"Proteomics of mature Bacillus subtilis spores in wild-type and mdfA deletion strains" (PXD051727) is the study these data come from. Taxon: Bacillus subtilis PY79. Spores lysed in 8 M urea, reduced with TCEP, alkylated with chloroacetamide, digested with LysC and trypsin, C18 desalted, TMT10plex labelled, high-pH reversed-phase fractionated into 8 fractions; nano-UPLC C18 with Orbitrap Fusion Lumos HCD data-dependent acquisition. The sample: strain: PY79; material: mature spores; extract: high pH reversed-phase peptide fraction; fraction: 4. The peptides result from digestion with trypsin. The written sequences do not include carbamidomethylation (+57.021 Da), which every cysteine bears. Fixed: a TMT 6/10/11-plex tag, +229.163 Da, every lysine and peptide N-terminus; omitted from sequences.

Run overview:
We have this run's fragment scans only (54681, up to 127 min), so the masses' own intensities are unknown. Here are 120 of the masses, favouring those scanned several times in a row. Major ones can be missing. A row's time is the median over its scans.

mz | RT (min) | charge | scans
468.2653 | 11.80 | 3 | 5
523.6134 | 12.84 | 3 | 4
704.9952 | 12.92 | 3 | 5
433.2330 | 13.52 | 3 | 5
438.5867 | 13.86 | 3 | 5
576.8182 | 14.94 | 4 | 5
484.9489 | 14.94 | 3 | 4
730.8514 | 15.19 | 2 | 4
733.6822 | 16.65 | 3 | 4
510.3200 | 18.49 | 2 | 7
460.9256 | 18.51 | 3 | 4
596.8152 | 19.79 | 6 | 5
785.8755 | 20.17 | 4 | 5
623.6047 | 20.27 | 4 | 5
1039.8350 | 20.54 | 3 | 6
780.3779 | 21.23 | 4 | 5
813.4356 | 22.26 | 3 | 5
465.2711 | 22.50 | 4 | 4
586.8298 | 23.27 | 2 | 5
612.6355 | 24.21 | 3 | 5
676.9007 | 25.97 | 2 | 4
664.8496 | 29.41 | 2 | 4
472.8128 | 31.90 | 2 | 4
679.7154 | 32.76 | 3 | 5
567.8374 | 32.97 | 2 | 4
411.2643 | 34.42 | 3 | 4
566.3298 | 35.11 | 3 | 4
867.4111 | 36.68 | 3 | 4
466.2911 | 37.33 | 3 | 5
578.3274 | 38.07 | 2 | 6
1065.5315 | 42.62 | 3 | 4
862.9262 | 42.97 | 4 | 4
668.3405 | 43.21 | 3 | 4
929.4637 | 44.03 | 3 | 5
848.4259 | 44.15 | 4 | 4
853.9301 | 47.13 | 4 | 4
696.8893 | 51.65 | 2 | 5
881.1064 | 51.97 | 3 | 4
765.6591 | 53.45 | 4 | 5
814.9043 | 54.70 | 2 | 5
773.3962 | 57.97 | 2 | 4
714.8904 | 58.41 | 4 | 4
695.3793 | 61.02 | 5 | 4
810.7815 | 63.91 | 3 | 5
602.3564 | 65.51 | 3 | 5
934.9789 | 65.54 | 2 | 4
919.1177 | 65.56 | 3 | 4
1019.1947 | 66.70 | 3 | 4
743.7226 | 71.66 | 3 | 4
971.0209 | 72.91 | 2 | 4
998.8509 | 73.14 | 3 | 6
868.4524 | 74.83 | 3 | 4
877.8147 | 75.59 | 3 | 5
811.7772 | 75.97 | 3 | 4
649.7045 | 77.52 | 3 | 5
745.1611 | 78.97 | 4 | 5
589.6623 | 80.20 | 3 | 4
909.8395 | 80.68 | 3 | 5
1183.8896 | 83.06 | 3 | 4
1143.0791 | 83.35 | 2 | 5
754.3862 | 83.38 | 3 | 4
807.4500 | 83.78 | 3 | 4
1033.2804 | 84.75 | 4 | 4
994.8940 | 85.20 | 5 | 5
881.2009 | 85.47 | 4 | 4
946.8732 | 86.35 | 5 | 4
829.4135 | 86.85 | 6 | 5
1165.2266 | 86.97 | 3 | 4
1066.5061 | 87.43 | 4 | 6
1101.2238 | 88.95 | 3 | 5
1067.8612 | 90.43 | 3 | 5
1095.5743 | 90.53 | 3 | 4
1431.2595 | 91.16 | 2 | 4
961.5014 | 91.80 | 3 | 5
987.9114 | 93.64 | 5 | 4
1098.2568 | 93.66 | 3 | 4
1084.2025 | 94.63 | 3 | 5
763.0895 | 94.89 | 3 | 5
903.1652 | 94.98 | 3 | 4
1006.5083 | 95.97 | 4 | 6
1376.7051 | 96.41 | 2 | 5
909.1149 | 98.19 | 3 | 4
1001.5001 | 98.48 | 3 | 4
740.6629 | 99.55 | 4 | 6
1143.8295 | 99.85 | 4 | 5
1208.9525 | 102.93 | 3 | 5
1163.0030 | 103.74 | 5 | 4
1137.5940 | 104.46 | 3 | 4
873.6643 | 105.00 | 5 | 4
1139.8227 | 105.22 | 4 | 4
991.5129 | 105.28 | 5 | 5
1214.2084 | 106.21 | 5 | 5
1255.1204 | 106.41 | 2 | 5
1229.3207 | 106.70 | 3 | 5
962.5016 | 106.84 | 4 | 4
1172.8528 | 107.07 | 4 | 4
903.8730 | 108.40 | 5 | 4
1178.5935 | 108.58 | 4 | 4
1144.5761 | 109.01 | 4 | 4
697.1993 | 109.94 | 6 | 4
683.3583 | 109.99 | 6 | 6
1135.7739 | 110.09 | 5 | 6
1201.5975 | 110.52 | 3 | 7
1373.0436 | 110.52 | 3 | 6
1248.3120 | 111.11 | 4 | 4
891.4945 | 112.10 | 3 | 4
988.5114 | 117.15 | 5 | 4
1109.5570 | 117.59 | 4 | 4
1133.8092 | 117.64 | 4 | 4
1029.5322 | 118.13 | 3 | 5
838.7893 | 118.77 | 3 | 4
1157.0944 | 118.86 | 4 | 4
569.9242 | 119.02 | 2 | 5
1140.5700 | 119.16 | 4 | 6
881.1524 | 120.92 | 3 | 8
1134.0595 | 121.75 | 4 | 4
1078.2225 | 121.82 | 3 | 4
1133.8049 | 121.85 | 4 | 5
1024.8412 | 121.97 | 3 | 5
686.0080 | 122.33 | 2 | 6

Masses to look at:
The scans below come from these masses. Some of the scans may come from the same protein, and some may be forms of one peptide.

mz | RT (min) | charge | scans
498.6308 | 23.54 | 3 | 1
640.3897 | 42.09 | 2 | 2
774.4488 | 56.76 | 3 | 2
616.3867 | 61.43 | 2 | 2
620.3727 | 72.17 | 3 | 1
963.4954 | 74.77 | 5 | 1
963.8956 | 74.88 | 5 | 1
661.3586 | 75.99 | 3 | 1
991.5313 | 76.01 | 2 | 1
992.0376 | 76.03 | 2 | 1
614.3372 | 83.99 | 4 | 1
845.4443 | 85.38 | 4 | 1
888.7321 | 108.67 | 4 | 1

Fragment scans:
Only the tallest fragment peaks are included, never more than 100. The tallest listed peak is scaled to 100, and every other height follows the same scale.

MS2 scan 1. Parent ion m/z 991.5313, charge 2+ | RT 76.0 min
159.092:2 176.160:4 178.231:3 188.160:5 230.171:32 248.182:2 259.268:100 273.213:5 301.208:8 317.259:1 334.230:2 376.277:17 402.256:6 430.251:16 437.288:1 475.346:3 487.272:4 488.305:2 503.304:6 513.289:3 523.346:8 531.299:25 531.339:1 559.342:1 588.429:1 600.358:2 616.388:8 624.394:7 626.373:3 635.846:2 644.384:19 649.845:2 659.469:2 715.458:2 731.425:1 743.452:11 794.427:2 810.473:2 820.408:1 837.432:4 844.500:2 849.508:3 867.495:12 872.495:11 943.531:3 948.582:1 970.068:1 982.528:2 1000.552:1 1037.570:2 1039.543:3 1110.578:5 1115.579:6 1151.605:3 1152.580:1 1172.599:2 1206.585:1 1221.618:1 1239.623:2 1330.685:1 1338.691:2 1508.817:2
Labelled peaks:
y1: 376.28
y2: 523.35
y3: 624.39
y4: 810.47
y5: 867.50
y6: 982.53
y7: 1039.54
y8: 1110.58
y9: 1239.62
y10: 1338.69
b1: 301.21
b2: 430.25
b3: 531.30
b4: 644.38
b5: 743.45
b6: 872.50
b7: 943.53
b8: 1000.55
b9: 1115.58
b10: 1172.60
y9-H2O: 1221.62
b3-H2O: 513.29
b4-H2O: 626.37
a1: 273.21
a2: 402.26
a3: 503.30
a4: 616.39
a5: 715.46
a6: 844.50
Imm-W: 159.09
whole tag: 230.17
Proposed sequence: AETIVEAGDGWTFK, 0.99
Protein: Methionine aminopeptidase 2 (mapB, O34484)

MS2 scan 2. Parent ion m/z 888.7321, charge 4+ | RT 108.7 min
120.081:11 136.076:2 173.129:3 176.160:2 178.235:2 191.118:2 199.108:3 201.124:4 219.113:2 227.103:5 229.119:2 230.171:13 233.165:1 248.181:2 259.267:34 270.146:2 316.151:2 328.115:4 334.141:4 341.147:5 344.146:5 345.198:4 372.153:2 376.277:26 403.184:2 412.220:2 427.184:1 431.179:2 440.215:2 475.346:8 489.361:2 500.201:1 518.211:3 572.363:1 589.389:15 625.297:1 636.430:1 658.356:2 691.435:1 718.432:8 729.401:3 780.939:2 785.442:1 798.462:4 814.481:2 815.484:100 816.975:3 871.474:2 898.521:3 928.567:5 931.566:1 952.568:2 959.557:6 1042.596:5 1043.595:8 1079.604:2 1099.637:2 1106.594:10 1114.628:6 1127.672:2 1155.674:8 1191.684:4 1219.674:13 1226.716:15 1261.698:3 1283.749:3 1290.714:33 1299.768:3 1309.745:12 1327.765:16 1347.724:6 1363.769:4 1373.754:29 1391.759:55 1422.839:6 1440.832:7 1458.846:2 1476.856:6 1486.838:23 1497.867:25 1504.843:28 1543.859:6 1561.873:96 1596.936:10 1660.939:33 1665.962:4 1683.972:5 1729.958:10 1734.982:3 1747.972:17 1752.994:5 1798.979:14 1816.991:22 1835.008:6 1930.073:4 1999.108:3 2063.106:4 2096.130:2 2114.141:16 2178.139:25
Labelled peaks:
y1: 376.28
y2: 475.35
y3: 589.39
y4: 718.43
y5: 815.48
y6: 928.57
y7: 1043.60
y8: 1114.63
y9: 1261.70
b1: 345.20
b4: 959.56
b5: 1106.59
b6: 1219.67
b7: 1290.71
b8: 1391.76
b9: 1504.84
b10: 1561.87
b11: 1660.94
b12: 1747.97
b13: 1835.01
b15: 2063.11
b16: 2178.14
y3-NH3: 572.36
y5-NH3: 798.46
b5-CH4SO: 1042.60
b6-CH4SO: 1155.67
b7-CH4SO: 1226.72
b8-CH4SO: 1327.77
b8-H2O: 1373.75
b9-H2O: 1486.84
b10-CH4SO: 1497.87
b10-H2O: 1543.86
b11-CH4SO: 1596.94
b12-CH4SO: 1683.97
b12-H2O: 1729.96
b13-H2O: 1816.99
b14-H2O: 1930.07
b15-CH4SO: 1999.11
b16-CH4SO: 2114.14
a4: 931.57
a6: 1191.68
a8: 1363.77
a9: 1476.86
internal-SI-CO: 173.13
internal-FA-CO: 191.12
internal-PE-CO: 199.11
internal-SI: 201.12
internal-FA: 219.11
internal-PE: 227.10
internal-ID: 229.12
internal-SID: 316.15
internal-FAD: 334.14
internal-PEN: 341.15
internal-IDD: 344.15
internal-SSID: 403.18
internal-SIDD: 431.18
internal-PENV: 440.22
Imm-F: 120.08
whole tag: 230.17
Proposed sequence: DKQEM[Oxidation]LATIGVSSIDDLFADIPENVK, 0.99
Protein: Probable glycine dehydrogenase (decarboxylating) subunit 1 (gcvPA, P54376)

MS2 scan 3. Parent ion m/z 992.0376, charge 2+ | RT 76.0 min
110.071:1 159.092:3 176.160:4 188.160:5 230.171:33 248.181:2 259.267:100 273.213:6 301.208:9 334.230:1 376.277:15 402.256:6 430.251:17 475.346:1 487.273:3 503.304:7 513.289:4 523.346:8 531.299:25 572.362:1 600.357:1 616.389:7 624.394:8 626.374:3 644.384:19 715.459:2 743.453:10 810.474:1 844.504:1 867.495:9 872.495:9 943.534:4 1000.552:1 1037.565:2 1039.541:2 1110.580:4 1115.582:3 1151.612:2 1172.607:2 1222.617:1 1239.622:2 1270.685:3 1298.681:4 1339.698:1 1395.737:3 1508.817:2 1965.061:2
Labelled peaks:
y1: 376.28
y2: 523.35
y3: 624.39
y4: 810.47
y5: 867.50
y7: 1039.54
y8: 1110.58
y9: 1239.62
b1: 301.21
b2: 430.25
b3: 531.30
b4: 644.38
b5: 743.45
b6: 872.50
b7: 943.53
b8: 1000.55
b9: 1115.58
b10: 1172.61
b3-H2O: 513.29
b4-H2O: 626.37
a1: 273.21
a2: 402.26
a3: 503.30
a4: 616.39
a5: 715.46
a6: 844.50
Imm-W: 159.09
whole tag: 230.17
Proposed sequence: AETIVEAGDGWTFK picked at isotope +1, 0.99
Protein: Methionine aminopeptidase 2 (mapB, O34484)

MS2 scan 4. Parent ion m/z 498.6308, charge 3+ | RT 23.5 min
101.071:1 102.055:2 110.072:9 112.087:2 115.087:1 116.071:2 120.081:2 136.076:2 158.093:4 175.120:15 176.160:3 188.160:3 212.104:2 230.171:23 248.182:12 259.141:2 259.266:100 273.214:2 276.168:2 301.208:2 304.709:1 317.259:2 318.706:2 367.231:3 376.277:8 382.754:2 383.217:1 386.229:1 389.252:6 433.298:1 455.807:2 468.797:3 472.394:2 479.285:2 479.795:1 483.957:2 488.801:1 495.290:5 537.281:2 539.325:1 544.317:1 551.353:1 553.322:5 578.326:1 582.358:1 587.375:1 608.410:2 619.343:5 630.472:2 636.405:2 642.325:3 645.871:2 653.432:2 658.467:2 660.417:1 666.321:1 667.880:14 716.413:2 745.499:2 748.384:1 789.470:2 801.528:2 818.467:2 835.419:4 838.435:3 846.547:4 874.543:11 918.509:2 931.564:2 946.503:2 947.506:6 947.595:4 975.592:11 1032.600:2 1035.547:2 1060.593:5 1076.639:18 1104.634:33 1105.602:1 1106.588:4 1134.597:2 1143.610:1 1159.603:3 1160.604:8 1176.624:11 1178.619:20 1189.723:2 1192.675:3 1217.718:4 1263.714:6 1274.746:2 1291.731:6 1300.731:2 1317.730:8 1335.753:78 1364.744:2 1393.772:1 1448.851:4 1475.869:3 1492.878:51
Labelled peaks:
y1: 175.12
y2: 276.17
y3: 389.25
y5: 619.34
y6: 748.38
y7: 835.42
y8: 1192.68
b1: 301.21
b2: 658.47
b3: 745.50
b4: 874.54
b5: 975.59
b6: 1104.63
b7: 1217.72
y1-NH3: 158.09
y2-NH3: 259.14
a1: 273.21
a2: 630.47
a4: 846.55
a5: 947.60
a6: 1076.64
a7: 1189.72
p: 1492.88
Imm-E: 102.06
Imm-R-NH3: 112.09
whole tag: 230.17
Proposed sequence: AKSETELTR picked at isotope +1, 0.99
Protein: Probable glycine dehydrogenase (decarboxylating) subunit 1 (gcvPA, P54376)

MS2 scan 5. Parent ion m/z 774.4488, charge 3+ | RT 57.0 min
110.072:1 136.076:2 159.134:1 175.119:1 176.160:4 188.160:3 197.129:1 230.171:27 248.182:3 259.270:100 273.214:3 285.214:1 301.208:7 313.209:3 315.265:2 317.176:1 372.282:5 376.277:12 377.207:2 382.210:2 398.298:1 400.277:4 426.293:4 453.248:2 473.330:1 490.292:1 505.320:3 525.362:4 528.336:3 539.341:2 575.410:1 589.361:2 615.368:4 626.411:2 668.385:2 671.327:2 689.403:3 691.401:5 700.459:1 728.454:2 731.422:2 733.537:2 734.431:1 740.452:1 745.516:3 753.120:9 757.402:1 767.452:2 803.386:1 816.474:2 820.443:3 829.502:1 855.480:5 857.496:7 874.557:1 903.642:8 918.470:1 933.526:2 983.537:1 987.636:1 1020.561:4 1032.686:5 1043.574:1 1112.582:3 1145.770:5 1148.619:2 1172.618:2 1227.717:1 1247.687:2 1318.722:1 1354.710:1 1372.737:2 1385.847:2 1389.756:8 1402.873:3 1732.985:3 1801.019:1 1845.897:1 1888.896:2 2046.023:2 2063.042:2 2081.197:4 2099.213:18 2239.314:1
Labelled peaks:
y1: 376.28
y2: 733.54
y4: 903.64
y5: 1032.69
y6: 1145.77
y8: 1402.87
y10^2: 816.47
y11: 1732.99
b1: 377.21
b2: 490.29
b3: 589.36
y8-NH3: 1385.85
b2-CH4SO: 426.29
b3-CH4SO: 525.36
b4-CH4SO: 626.41
b5-CH4SO: 740.45
b6-CH4SO: 855.48
b7-CH4SO: 983.54
b8-CH4SO: 1112.58
b10-CH4SO: 1354.71
p-CH4SO^3: 753.12
whole tag: 230.17
Proposed sequence: M[Oxidation]IVTNDQELEGLKK, 0.90
Protein: Methionine aminopeptidase 2 (mapB, O34484)

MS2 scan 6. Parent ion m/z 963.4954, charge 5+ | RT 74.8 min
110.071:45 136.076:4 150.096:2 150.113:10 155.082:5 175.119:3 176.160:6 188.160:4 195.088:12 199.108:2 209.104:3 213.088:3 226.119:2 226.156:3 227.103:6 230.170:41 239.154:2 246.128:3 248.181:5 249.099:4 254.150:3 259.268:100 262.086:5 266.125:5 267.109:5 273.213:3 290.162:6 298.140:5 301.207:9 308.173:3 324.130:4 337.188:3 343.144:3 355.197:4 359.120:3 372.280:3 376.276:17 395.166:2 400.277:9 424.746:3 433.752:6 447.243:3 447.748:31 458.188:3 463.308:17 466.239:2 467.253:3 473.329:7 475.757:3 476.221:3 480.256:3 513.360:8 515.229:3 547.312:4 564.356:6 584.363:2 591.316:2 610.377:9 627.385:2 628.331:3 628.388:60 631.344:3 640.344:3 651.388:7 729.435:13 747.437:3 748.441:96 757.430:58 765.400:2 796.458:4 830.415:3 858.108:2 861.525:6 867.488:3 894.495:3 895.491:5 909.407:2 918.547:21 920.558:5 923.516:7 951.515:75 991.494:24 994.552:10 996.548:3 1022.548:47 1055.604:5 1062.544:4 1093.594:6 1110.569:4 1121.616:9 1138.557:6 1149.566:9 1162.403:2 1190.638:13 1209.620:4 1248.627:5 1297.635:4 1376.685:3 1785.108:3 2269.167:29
Labelled peaks:
y1: 376.28
y2: 463.31
y3: 564.36
y4: 651.39
y5: 748.44
y6: 861.53
y7: 918.55
y8: 1055.60
b1: 301.21
b2: 400.28
b3: 513.36
b4: 628.39
b5: 757.43
b6: 894.50
b6^2: 447.75
b7: 951.52
b8: 1022.55
b9: 1121.62
b11^2: 640.34
b15^2: 996.55
b4-H2O: 610.38
b7-H2O^2: 467.25
b10-H2O: 1190.64
b11-H2O^2: 631.34
b14-NH3^2: 923.52
a1: 273.21
a2: 372.28
a5: 729.44
a8: 994.55
internal-PG: 155.08
internal-HG: 195.09
internal-PE-CO: 199.11
internal-AH: 209.10
internal-PE: 227.10
internal-EH-H2O: 249.10
internal-PGV: 254.15
internal-TC: 262.09
internal-HGA: 266.13
internal-EH: 267.11
internal-APE: 298.14
internal-VAH: 308.17
internal-EHG: 324.13
internal-VSAP: 355.20
internal-NDE: 359.12
internal-EHGA: 395.17
internal-VNDE: 458.19
internal-PGVTC: 515.23
internal-PEK: 584.36
internal-KEYD: 765.40
internal-PEKEYD: 991.49
Imm-H: 110.07
Imm-Y: 136.08
whole tag: 230.17
Proposed sequence: AVLDEHGAVSAPEKEYDFPGVTCISVNDEVAHGIPSTSK, 0.99
Protein: Methionine aminopeptidase 2 (mapB, O34484)

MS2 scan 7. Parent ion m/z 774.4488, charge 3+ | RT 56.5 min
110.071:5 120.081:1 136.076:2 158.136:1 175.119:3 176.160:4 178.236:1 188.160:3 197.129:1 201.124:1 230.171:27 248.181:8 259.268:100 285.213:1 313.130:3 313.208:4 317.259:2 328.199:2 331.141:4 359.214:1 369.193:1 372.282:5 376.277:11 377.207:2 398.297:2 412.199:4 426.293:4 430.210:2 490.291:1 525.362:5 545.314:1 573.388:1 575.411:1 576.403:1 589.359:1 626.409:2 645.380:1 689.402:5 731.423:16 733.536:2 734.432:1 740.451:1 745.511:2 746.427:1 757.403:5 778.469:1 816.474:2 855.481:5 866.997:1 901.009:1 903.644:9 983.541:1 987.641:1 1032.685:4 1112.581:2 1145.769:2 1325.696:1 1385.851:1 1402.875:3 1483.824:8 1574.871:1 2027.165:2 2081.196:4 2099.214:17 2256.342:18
The same precursor as scan 5. Shared peaks include that scan's b3, y1, y2, y4, y5, y6, y8 and y10^2.
Labelled peaks:
y1: 376.28
y2: 733.54
y4: 903.64
y5: 1032.69
y6: 1145.77
y6^2: 573.39
y8: 1402.88
y10^2: 816.47
y11^2: 867.00
b1: 377.21
b2: 490.29
b3: 589.36
y8-NH3: 1385.85
b2-CH4SO: 426.29
b3-CH4SO: 525.36
b4-CH4SO: 626.41
b5-CH4SO: 740.45
b6-CH4SO: 855.48
b7-CH4SO: 983.54
b8-CH4SO: 1112.58
whole tag: 230.17
Proposed sequence: M[Oxidation]IVTNDQELEGLKK, 0.90
Protein: Methionine aminopeptidase 2 (mapB, O34484)

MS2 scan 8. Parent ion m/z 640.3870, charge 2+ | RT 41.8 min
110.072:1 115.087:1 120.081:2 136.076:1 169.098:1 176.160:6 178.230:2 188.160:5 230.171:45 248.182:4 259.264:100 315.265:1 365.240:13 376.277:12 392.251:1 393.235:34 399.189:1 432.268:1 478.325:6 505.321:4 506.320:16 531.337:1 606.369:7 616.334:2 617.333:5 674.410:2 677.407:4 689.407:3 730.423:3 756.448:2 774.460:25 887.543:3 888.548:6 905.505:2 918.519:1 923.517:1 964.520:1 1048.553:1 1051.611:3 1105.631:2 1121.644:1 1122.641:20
Labelled peaks:
y1: 376.28
y2: 505.32
y3: 606.37
y4: 677.41
y5: 774.46
y6: 887.54
b1: 393.24
b2: 506.32
b4: 674.41
y5-H2O: 756.45
a1: 365.24
a2: 478.33
internal-PATE: 399.19
Imm-Y: 136.08
whole tag: 230.17
Proposed sequence: YLPATEK, 0.99
Protein: Probable glycine dehydrogenase (decarboxylating) subunit 1 (gcvPA, P54376)

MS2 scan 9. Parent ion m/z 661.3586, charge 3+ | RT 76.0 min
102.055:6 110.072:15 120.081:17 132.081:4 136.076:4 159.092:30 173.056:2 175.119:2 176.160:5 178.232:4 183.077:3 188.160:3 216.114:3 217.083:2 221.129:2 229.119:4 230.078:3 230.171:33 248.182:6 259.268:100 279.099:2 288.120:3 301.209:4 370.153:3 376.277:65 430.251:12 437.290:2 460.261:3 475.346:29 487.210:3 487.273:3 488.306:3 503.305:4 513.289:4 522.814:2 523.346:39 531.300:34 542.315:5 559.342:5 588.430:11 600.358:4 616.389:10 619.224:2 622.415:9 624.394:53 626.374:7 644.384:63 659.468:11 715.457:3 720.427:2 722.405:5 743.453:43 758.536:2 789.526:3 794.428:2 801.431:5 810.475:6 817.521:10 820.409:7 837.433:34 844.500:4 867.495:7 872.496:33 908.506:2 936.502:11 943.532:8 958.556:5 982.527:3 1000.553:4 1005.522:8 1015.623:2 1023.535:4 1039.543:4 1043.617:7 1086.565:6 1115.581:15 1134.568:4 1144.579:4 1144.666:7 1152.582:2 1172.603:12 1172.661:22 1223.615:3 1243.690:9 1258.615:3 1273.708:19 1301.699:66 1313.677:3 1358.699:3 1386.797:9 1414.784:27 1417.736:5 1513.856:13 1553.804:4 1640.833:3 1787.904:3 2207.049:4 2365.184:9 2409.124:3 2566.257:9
The same neutral mass as scan 1, in a different charge state and at about the same time. Shared peaks include scan 1's b10, y1, y2, y3, y4, y5, y6 and y7.
Labelled peaks:
y1: 376.28
y2: 523.35
y3: 624.39
y4: 810.48
y5: 867.50
y6: 982.53
y7: 1039.54
b1: 301.21
b2: 430.25
b3: 531.30
b4: 644.38
b5: 743.45
b6: 872.50
b7: 943.53
b8: 1000.55
b9: 1115.58
b10: 1172.60
b3-H2O: 513.29
b4-H2O: 626.37
a3: 503.31
a4: 616.39
a5: 715.46
a6: 844.50
internal-GD: 173.06
internal-VE: 229.12
internal-GDG: 230.08
Imm-E: 102.06
Imm-F: 120.08
Imm-W: 159.09
whole tag: 230.17
Proposed sequence: AETIVEAGDGWTFK, 0.99
Protein: Methionine aminopeptidase 2 (mapB, O34484)

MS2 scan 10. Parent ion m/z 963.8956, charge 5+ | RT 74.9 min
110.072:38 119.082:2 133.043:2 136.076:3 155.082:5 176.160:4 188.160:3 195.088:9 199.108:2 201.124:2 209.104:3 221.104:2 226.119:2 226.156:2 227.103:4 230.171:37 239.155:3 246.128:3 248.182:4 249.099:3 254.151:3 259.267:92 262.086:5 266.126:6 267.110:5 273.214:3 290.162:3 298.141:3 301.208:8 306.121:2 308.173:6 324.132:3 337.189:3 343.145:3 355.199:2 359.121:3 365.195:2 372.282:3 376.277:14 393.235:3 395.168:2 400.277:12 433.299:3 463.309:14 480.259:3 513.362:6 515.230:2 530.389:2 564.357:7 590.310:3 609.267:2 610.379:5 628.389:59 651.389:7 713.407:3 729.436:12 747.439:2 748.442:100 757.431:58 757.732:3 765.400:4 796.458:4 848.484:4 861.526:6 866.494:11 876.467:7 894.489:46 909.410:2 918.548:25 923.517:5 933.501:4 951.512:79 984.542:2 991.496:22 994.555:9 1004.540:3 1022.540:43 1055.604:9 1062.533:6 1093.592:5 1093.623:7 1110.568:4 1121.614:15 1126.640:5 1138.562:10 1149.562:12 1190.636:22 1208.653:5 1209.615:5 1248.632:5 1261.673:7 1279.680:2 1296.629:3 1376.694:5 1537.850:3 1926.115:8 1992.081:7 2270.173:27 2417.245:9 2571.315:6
Labelled peaks:
y1: 376.28
y2: 463.31
y3: 564.36
y4: 651.39
y5: 748.44
y6: 861.53
y7: 918.55
y8: 1055.60
y9: 1126.64
b1: 301.21
b2: 400.28
b3: 513.36
b4: 628.39
b5: 757.43
b6: 894.49
b7: 951.51
b8: 1022.54
b9: 1121.61
b10: 1208.65
b11: 1279.68
b15: 1992.08
b17: 2270.17
b18: 2417.25
b20: 2571.32
b4-H2O: 610.38
b7-H2O: 933.50
b8-H2O: 1004.54
b10-H2O: 1190.64
b11-H2O: 1261.67
b14-NH3^2: 923.52
a1: 273.21
a2: 372.28
a5: 729.44
a6: 866.49
a8: 994.56
a9: 1093.62
internal-PG: 155.08
internal-HG: 195.09
internal-PE-CO: 199.11
internal-VT: 201.12
internal-AH: 209.10
internal-PE: 227.10
internal-EH-H2O: 249.10
internal-PGV: 254.15
internal-TC: 262.09
internal-HGA: 266.13
internal-EH: 267.11
internal-APE: 298.14
internal-EHG-H2O: 306.12
internal-VAH: 308.17
internal-EHG: 324.13
internal-VSAP: 355.20
internal-HGAV: 365.20
internal-EHGA: 395.17
internal-PGVTC: 515.23
internal-PEKE: 713.41
internal-KEYD: 765.40
internal-PEKEY: 876.47
internal-PEKEYD: 991.50
Imm-H: 110.07
Imm-C(cam): 133.04
Imm-Y: 136.08
whole tag: 230.17
Proposed sequence: AVLDEHGAVSAPEKEYDFPGVTCISVN[Deamidated]DEVAHGIPSTSK picked at isotope +1, 0.45 or AVLDEHGAVSAPEKEYDFPGVTCISVNDEVAHGIPSTSK picked at isotope +2, 0.40
Either deamidation, or the instrument picked a heavier isotope.
Protein: Methionine aminopeptidase 2 (mapB, O34484)

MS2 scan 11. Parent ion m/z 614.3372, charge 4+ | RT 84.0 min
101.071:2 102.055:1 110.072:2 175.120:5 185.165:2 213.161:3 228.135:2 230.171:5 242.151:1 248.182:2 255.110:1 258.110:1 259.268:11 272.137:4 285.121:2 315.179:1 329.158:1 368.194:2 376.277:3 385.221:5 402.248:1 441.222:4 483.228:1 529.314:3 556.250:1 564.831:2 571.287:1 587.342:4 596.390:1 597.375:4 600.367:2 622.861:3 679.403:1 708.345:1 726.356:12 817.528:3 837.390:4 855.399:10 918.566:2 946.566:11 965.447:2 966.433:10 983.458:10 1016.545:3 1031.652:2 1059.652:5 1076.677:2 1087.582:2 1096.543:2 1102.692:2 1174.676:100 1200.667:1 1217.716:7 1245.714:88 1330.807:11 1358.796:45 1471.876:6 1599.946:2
Labelled peaks:
y2: 285.12
y3: 441.22
y4: 556.25
y6: 726.36
y7: 855.40
y8: 983.46
y9: 1096.54
b3: 817.53
b4: 946.57
b5: 1059.65
b6: 1174.68
b7: 1245.71
b8: 1358.80
b9: 1471.88
b10: 1599.95
y6-H2O: 708.35
y7-H2O: 837.39
y8-H2O: 965.45
y8-NH3: 966.43
y8-H2O^2: 483.23
a4: 918.57
a5: 1031.65
a7: 1217.72
a8: 1330.81
internal-IQ: 242.15
internal-QE: 258.11
internal-DR: 272.14
internal-GDR: 329.16
Imm-Q: 101.07
Imm-E: 102.06
Imm-H: 110.07
whole tag: 230.17
Proposed sequence: TKEEIDALIQELGDRHE, 0.99
Protein: Probable glycine dehydrogenase (decarboxylating) subunit 1 (gcvPA, P54376)

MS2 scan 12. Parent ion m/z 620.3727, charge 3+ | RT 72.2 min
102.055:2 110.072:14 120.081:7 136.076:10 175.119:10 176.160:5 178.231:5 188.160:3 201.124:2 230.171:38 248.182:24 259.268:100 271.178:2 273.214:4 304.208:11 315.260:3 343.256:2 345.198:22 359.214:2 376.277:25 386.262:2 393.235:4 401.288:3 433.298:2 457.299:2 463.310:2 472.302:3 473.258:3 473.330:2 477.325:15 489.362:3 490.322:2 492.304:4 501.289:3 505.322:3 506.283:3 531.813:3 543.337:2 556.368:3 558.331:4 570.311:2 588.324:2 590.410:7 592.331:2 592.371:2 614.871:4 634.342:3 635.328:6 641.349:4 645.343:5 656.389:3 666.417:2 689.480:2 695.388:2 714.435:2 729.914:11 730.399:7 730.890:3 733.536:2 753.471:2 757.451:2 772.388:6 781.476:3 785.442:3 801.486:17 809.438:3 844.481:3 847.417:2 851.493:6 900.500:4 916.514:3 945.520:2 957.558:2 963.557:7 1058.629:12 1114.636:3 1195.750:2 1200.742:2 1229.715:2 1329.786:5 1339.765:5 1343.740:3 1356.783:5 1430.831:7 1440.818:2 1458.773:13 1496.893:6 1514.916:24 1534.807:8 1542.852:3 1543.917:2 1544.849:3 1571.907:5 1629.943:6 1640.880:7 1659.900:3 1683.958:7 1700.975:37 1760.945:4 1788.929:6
Labelled peaks:
y1: 175.12
y3: 401.29
y7: 801.49
y8: 916.51
y11: 1514.92
b1: 345.20
b2: 473.26
b4^2: 472.30
b5: 1058.63
b6^2: 558.33
b7^2: 614.87
b8: 1329.79
b9^2: 729.91
b10: 1571.91
y2-NH3: 271.18
y11-H2O: 1496.89
b8-H2O^2: 656.39
b9-H2O: 1440.82
a10: 1543.92
internal-QIKD: 714.44
Imm-E: 102.06
whole tag: 230.17
Proposed sequence: N[Deamidated]QIKDGLTEILR, 0.99
Protein: Uncharacterized protein YloU (yloU, O34318)

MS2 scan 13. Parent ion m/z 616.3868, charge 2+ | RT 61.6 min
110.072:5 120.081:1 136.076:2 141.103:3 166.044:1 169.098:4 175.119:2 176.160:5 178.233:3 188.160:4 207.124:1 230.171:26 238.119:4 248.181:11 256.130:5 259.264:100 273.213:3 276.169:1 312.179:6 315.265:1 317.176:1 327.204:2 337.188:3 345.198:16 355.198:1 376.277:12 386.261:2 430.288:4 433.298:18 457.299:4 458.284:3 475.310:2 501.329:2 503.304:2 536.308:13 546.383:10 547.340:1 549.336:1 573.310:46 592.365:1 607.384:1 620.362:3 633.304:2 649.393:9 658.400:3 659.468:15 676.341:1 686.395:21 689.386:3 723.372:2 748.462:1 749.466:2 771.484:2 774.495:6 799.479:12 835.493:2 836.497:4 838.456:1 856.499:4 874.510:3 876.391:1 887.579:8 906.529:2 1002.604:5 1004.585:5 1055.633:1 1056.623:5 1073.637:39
Labelled peaks:
y1: 376.28
y2: 433.30
y3: 546.38
y4: 659.47
y5: 774.50
y6: 887.58
b1: 345.20
b2: 458.28
b3: 573.31
b4: 686.40
b5: 799.48
b6: 856.50
a2: 430.29
a4: 658.40
a5: 771.48
p-H2O^2: 607.38
whole tag: 230.17
Proposed sequence: DLDLIGK, 0.99
Protein: Methionine aminopeptidase 2 (mapB, O34484)

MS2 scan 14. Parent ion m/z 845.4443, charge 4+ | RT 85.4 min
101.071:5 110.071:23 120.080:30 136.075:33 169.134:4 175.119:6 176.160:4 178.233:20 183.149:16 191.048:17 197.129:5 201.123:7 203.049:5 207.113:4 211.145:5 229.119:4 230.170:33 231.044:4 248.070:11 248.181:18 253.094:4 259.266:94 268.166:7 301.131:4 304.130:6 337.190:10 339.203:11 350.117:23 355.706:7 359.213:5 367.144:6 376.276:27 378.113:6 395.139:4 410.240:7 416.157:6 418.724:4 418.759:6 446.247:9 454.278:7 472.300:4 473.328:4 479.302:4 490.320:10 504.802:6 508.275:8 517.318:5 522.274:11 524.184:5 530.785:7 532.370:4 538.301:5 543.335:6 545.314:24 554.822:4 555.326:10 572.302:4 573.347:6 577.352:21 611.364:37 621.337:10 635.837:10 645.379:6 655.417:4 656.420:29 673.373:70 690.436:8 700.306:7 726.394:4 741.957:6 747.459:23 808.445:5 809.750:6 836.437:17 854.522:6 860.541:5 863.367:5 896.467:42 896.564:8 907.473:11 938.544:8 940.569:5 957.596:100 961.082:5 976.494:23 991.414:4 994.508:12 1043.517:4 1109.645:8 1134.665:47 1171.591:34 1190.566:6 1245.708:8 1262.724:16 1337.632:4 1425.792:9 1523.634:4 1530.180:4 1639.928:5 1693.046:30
Labelled peaks:
y1: 175.12
y5: 611.36
y6: 726.39
y8: 938.54
y10: 1134.67
y11: 1262.72
y12: 1425.79
b2: 446.25
b3: 545.31
b4: 673.37
b5: 836.44
b6: 907.47
b7: 994.51
y11-NH3: 1245.71
b7-H2O: 976.49
a3: 517.32
a4: 645.38
a5: 808.45
internal-YDH: 416.16
Imm-Q: 101.07
Imm-H: 110.07
Imm-F: 120.08
Imm-Y: 136.08
whole tag: 230.17
Proposed sequence: DTVQYASFLGAGVYDHYQPVIVDHVISR, 0.90
Protein: Probable glycine dehydrogenase (decarboxylating) subunit 1 (gcvPA, P54376)

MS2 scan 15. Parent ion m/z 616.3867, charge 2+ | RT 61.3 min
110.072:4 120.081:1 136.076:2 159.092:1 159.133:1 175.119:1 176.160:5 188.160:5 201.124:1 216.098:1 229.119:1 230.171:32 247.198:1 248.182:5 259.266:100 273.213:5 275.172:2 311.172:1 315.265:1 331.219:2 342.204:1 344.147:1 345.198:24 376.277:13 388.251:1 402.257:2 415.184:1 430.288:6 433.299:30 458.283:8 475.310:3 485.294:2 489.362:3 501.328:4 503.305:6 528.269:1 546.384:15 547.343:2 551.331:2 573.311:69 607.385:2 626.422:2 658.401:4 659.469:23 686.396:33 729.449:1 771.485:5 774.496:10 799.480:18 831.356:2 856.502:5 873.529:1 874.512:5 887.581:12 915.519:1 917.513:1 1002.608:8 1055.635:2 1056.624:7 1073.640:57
Same precursor as scan 13 and at about the same time. Recurring here: that scan's b5, b6, y1, y2, y3, y4, y5 and y6.
Labelled peaks:
y1: 376.28
y2: 433.30
y3: 546.38
y4: 659.47
y5: 774.50
y6: 887.58
b1: 345.20
b2: 458.28
b3: 573.31
b4: 686.40
b5: 799.48
b6: 856.50
a2: 430.29
a4: 658.40
a5: 771.49
p-H2O^2: 607.39
internal-LD-CO: 201.12
internal-LD: 229.12
internal-LDL: 342.20
whole tag: 230.17
Proposed sequence: DLDLIGK, 0.99
Protein: Methionine aminopeptidase 2 (mapB, O34484)

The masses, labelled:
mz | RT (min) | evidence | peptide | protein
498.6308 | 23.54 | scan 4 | AKSETELTR picked at isotope +1 | gcvPA
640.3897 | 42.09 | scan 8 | YLPATEK | gcvPA
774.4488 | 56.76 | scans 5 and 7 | M[Oxidation]IVTNDQELEGLKK | mapB
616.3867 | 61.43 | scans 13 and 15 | DLDLIGK | mapB
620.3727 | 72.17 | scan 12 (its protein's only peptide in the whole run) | N[Deamidated]QIKDGLTEILR | yloU (rests on one peptide)
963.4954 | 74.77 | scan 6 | AVLDEHGAVSAPEKEYDFPGVTCISVNDEVAHGIPSTSK | mapB
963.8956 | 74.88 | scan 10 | AVLDEHGAVSAPEKEYDFPGVTCISVN[Deamidated]DEVAHGIPSTSK picked at isotope +1 (uncertain) | mapB
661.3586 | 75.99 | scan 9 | AETIVEAGDGWTFK | mapB
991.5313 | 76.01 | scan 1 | AETIVEAGDGWTFK | mapB
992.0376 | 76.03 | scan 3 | AETIVEAGDGWTFK picked at isotope +1 | mapB
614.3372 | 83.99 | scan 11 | TKEEIDALIQELGDRHE | gcvPA
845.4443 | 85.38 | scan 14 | DTVQYASFLGAGVYDHYQPVIVDHVISR | gcvPA
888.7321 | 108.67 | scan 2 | DKQEM[Oxidation]LATIGVSSIDDLFADIPENVK | gcvPA

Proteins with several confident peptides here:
- Scans 1, 3, 5, 6, 7, 9, 10, 13 and 15: 4 peptides of Methionine aminopeptidase 2 (mapB, O34484). These scans cover residues 1-14, 38-83 and 209-222 of its 249 residues.
- Scans 2, 4, 8, 11 and 14: 5 peptides of Probable glycine dehydrogenase (decarboxylating) subunit 1 (gcvPA, P54376). These scans cover residues 5-37, 47-55, 66-93 and 432-448 of its 448 residues.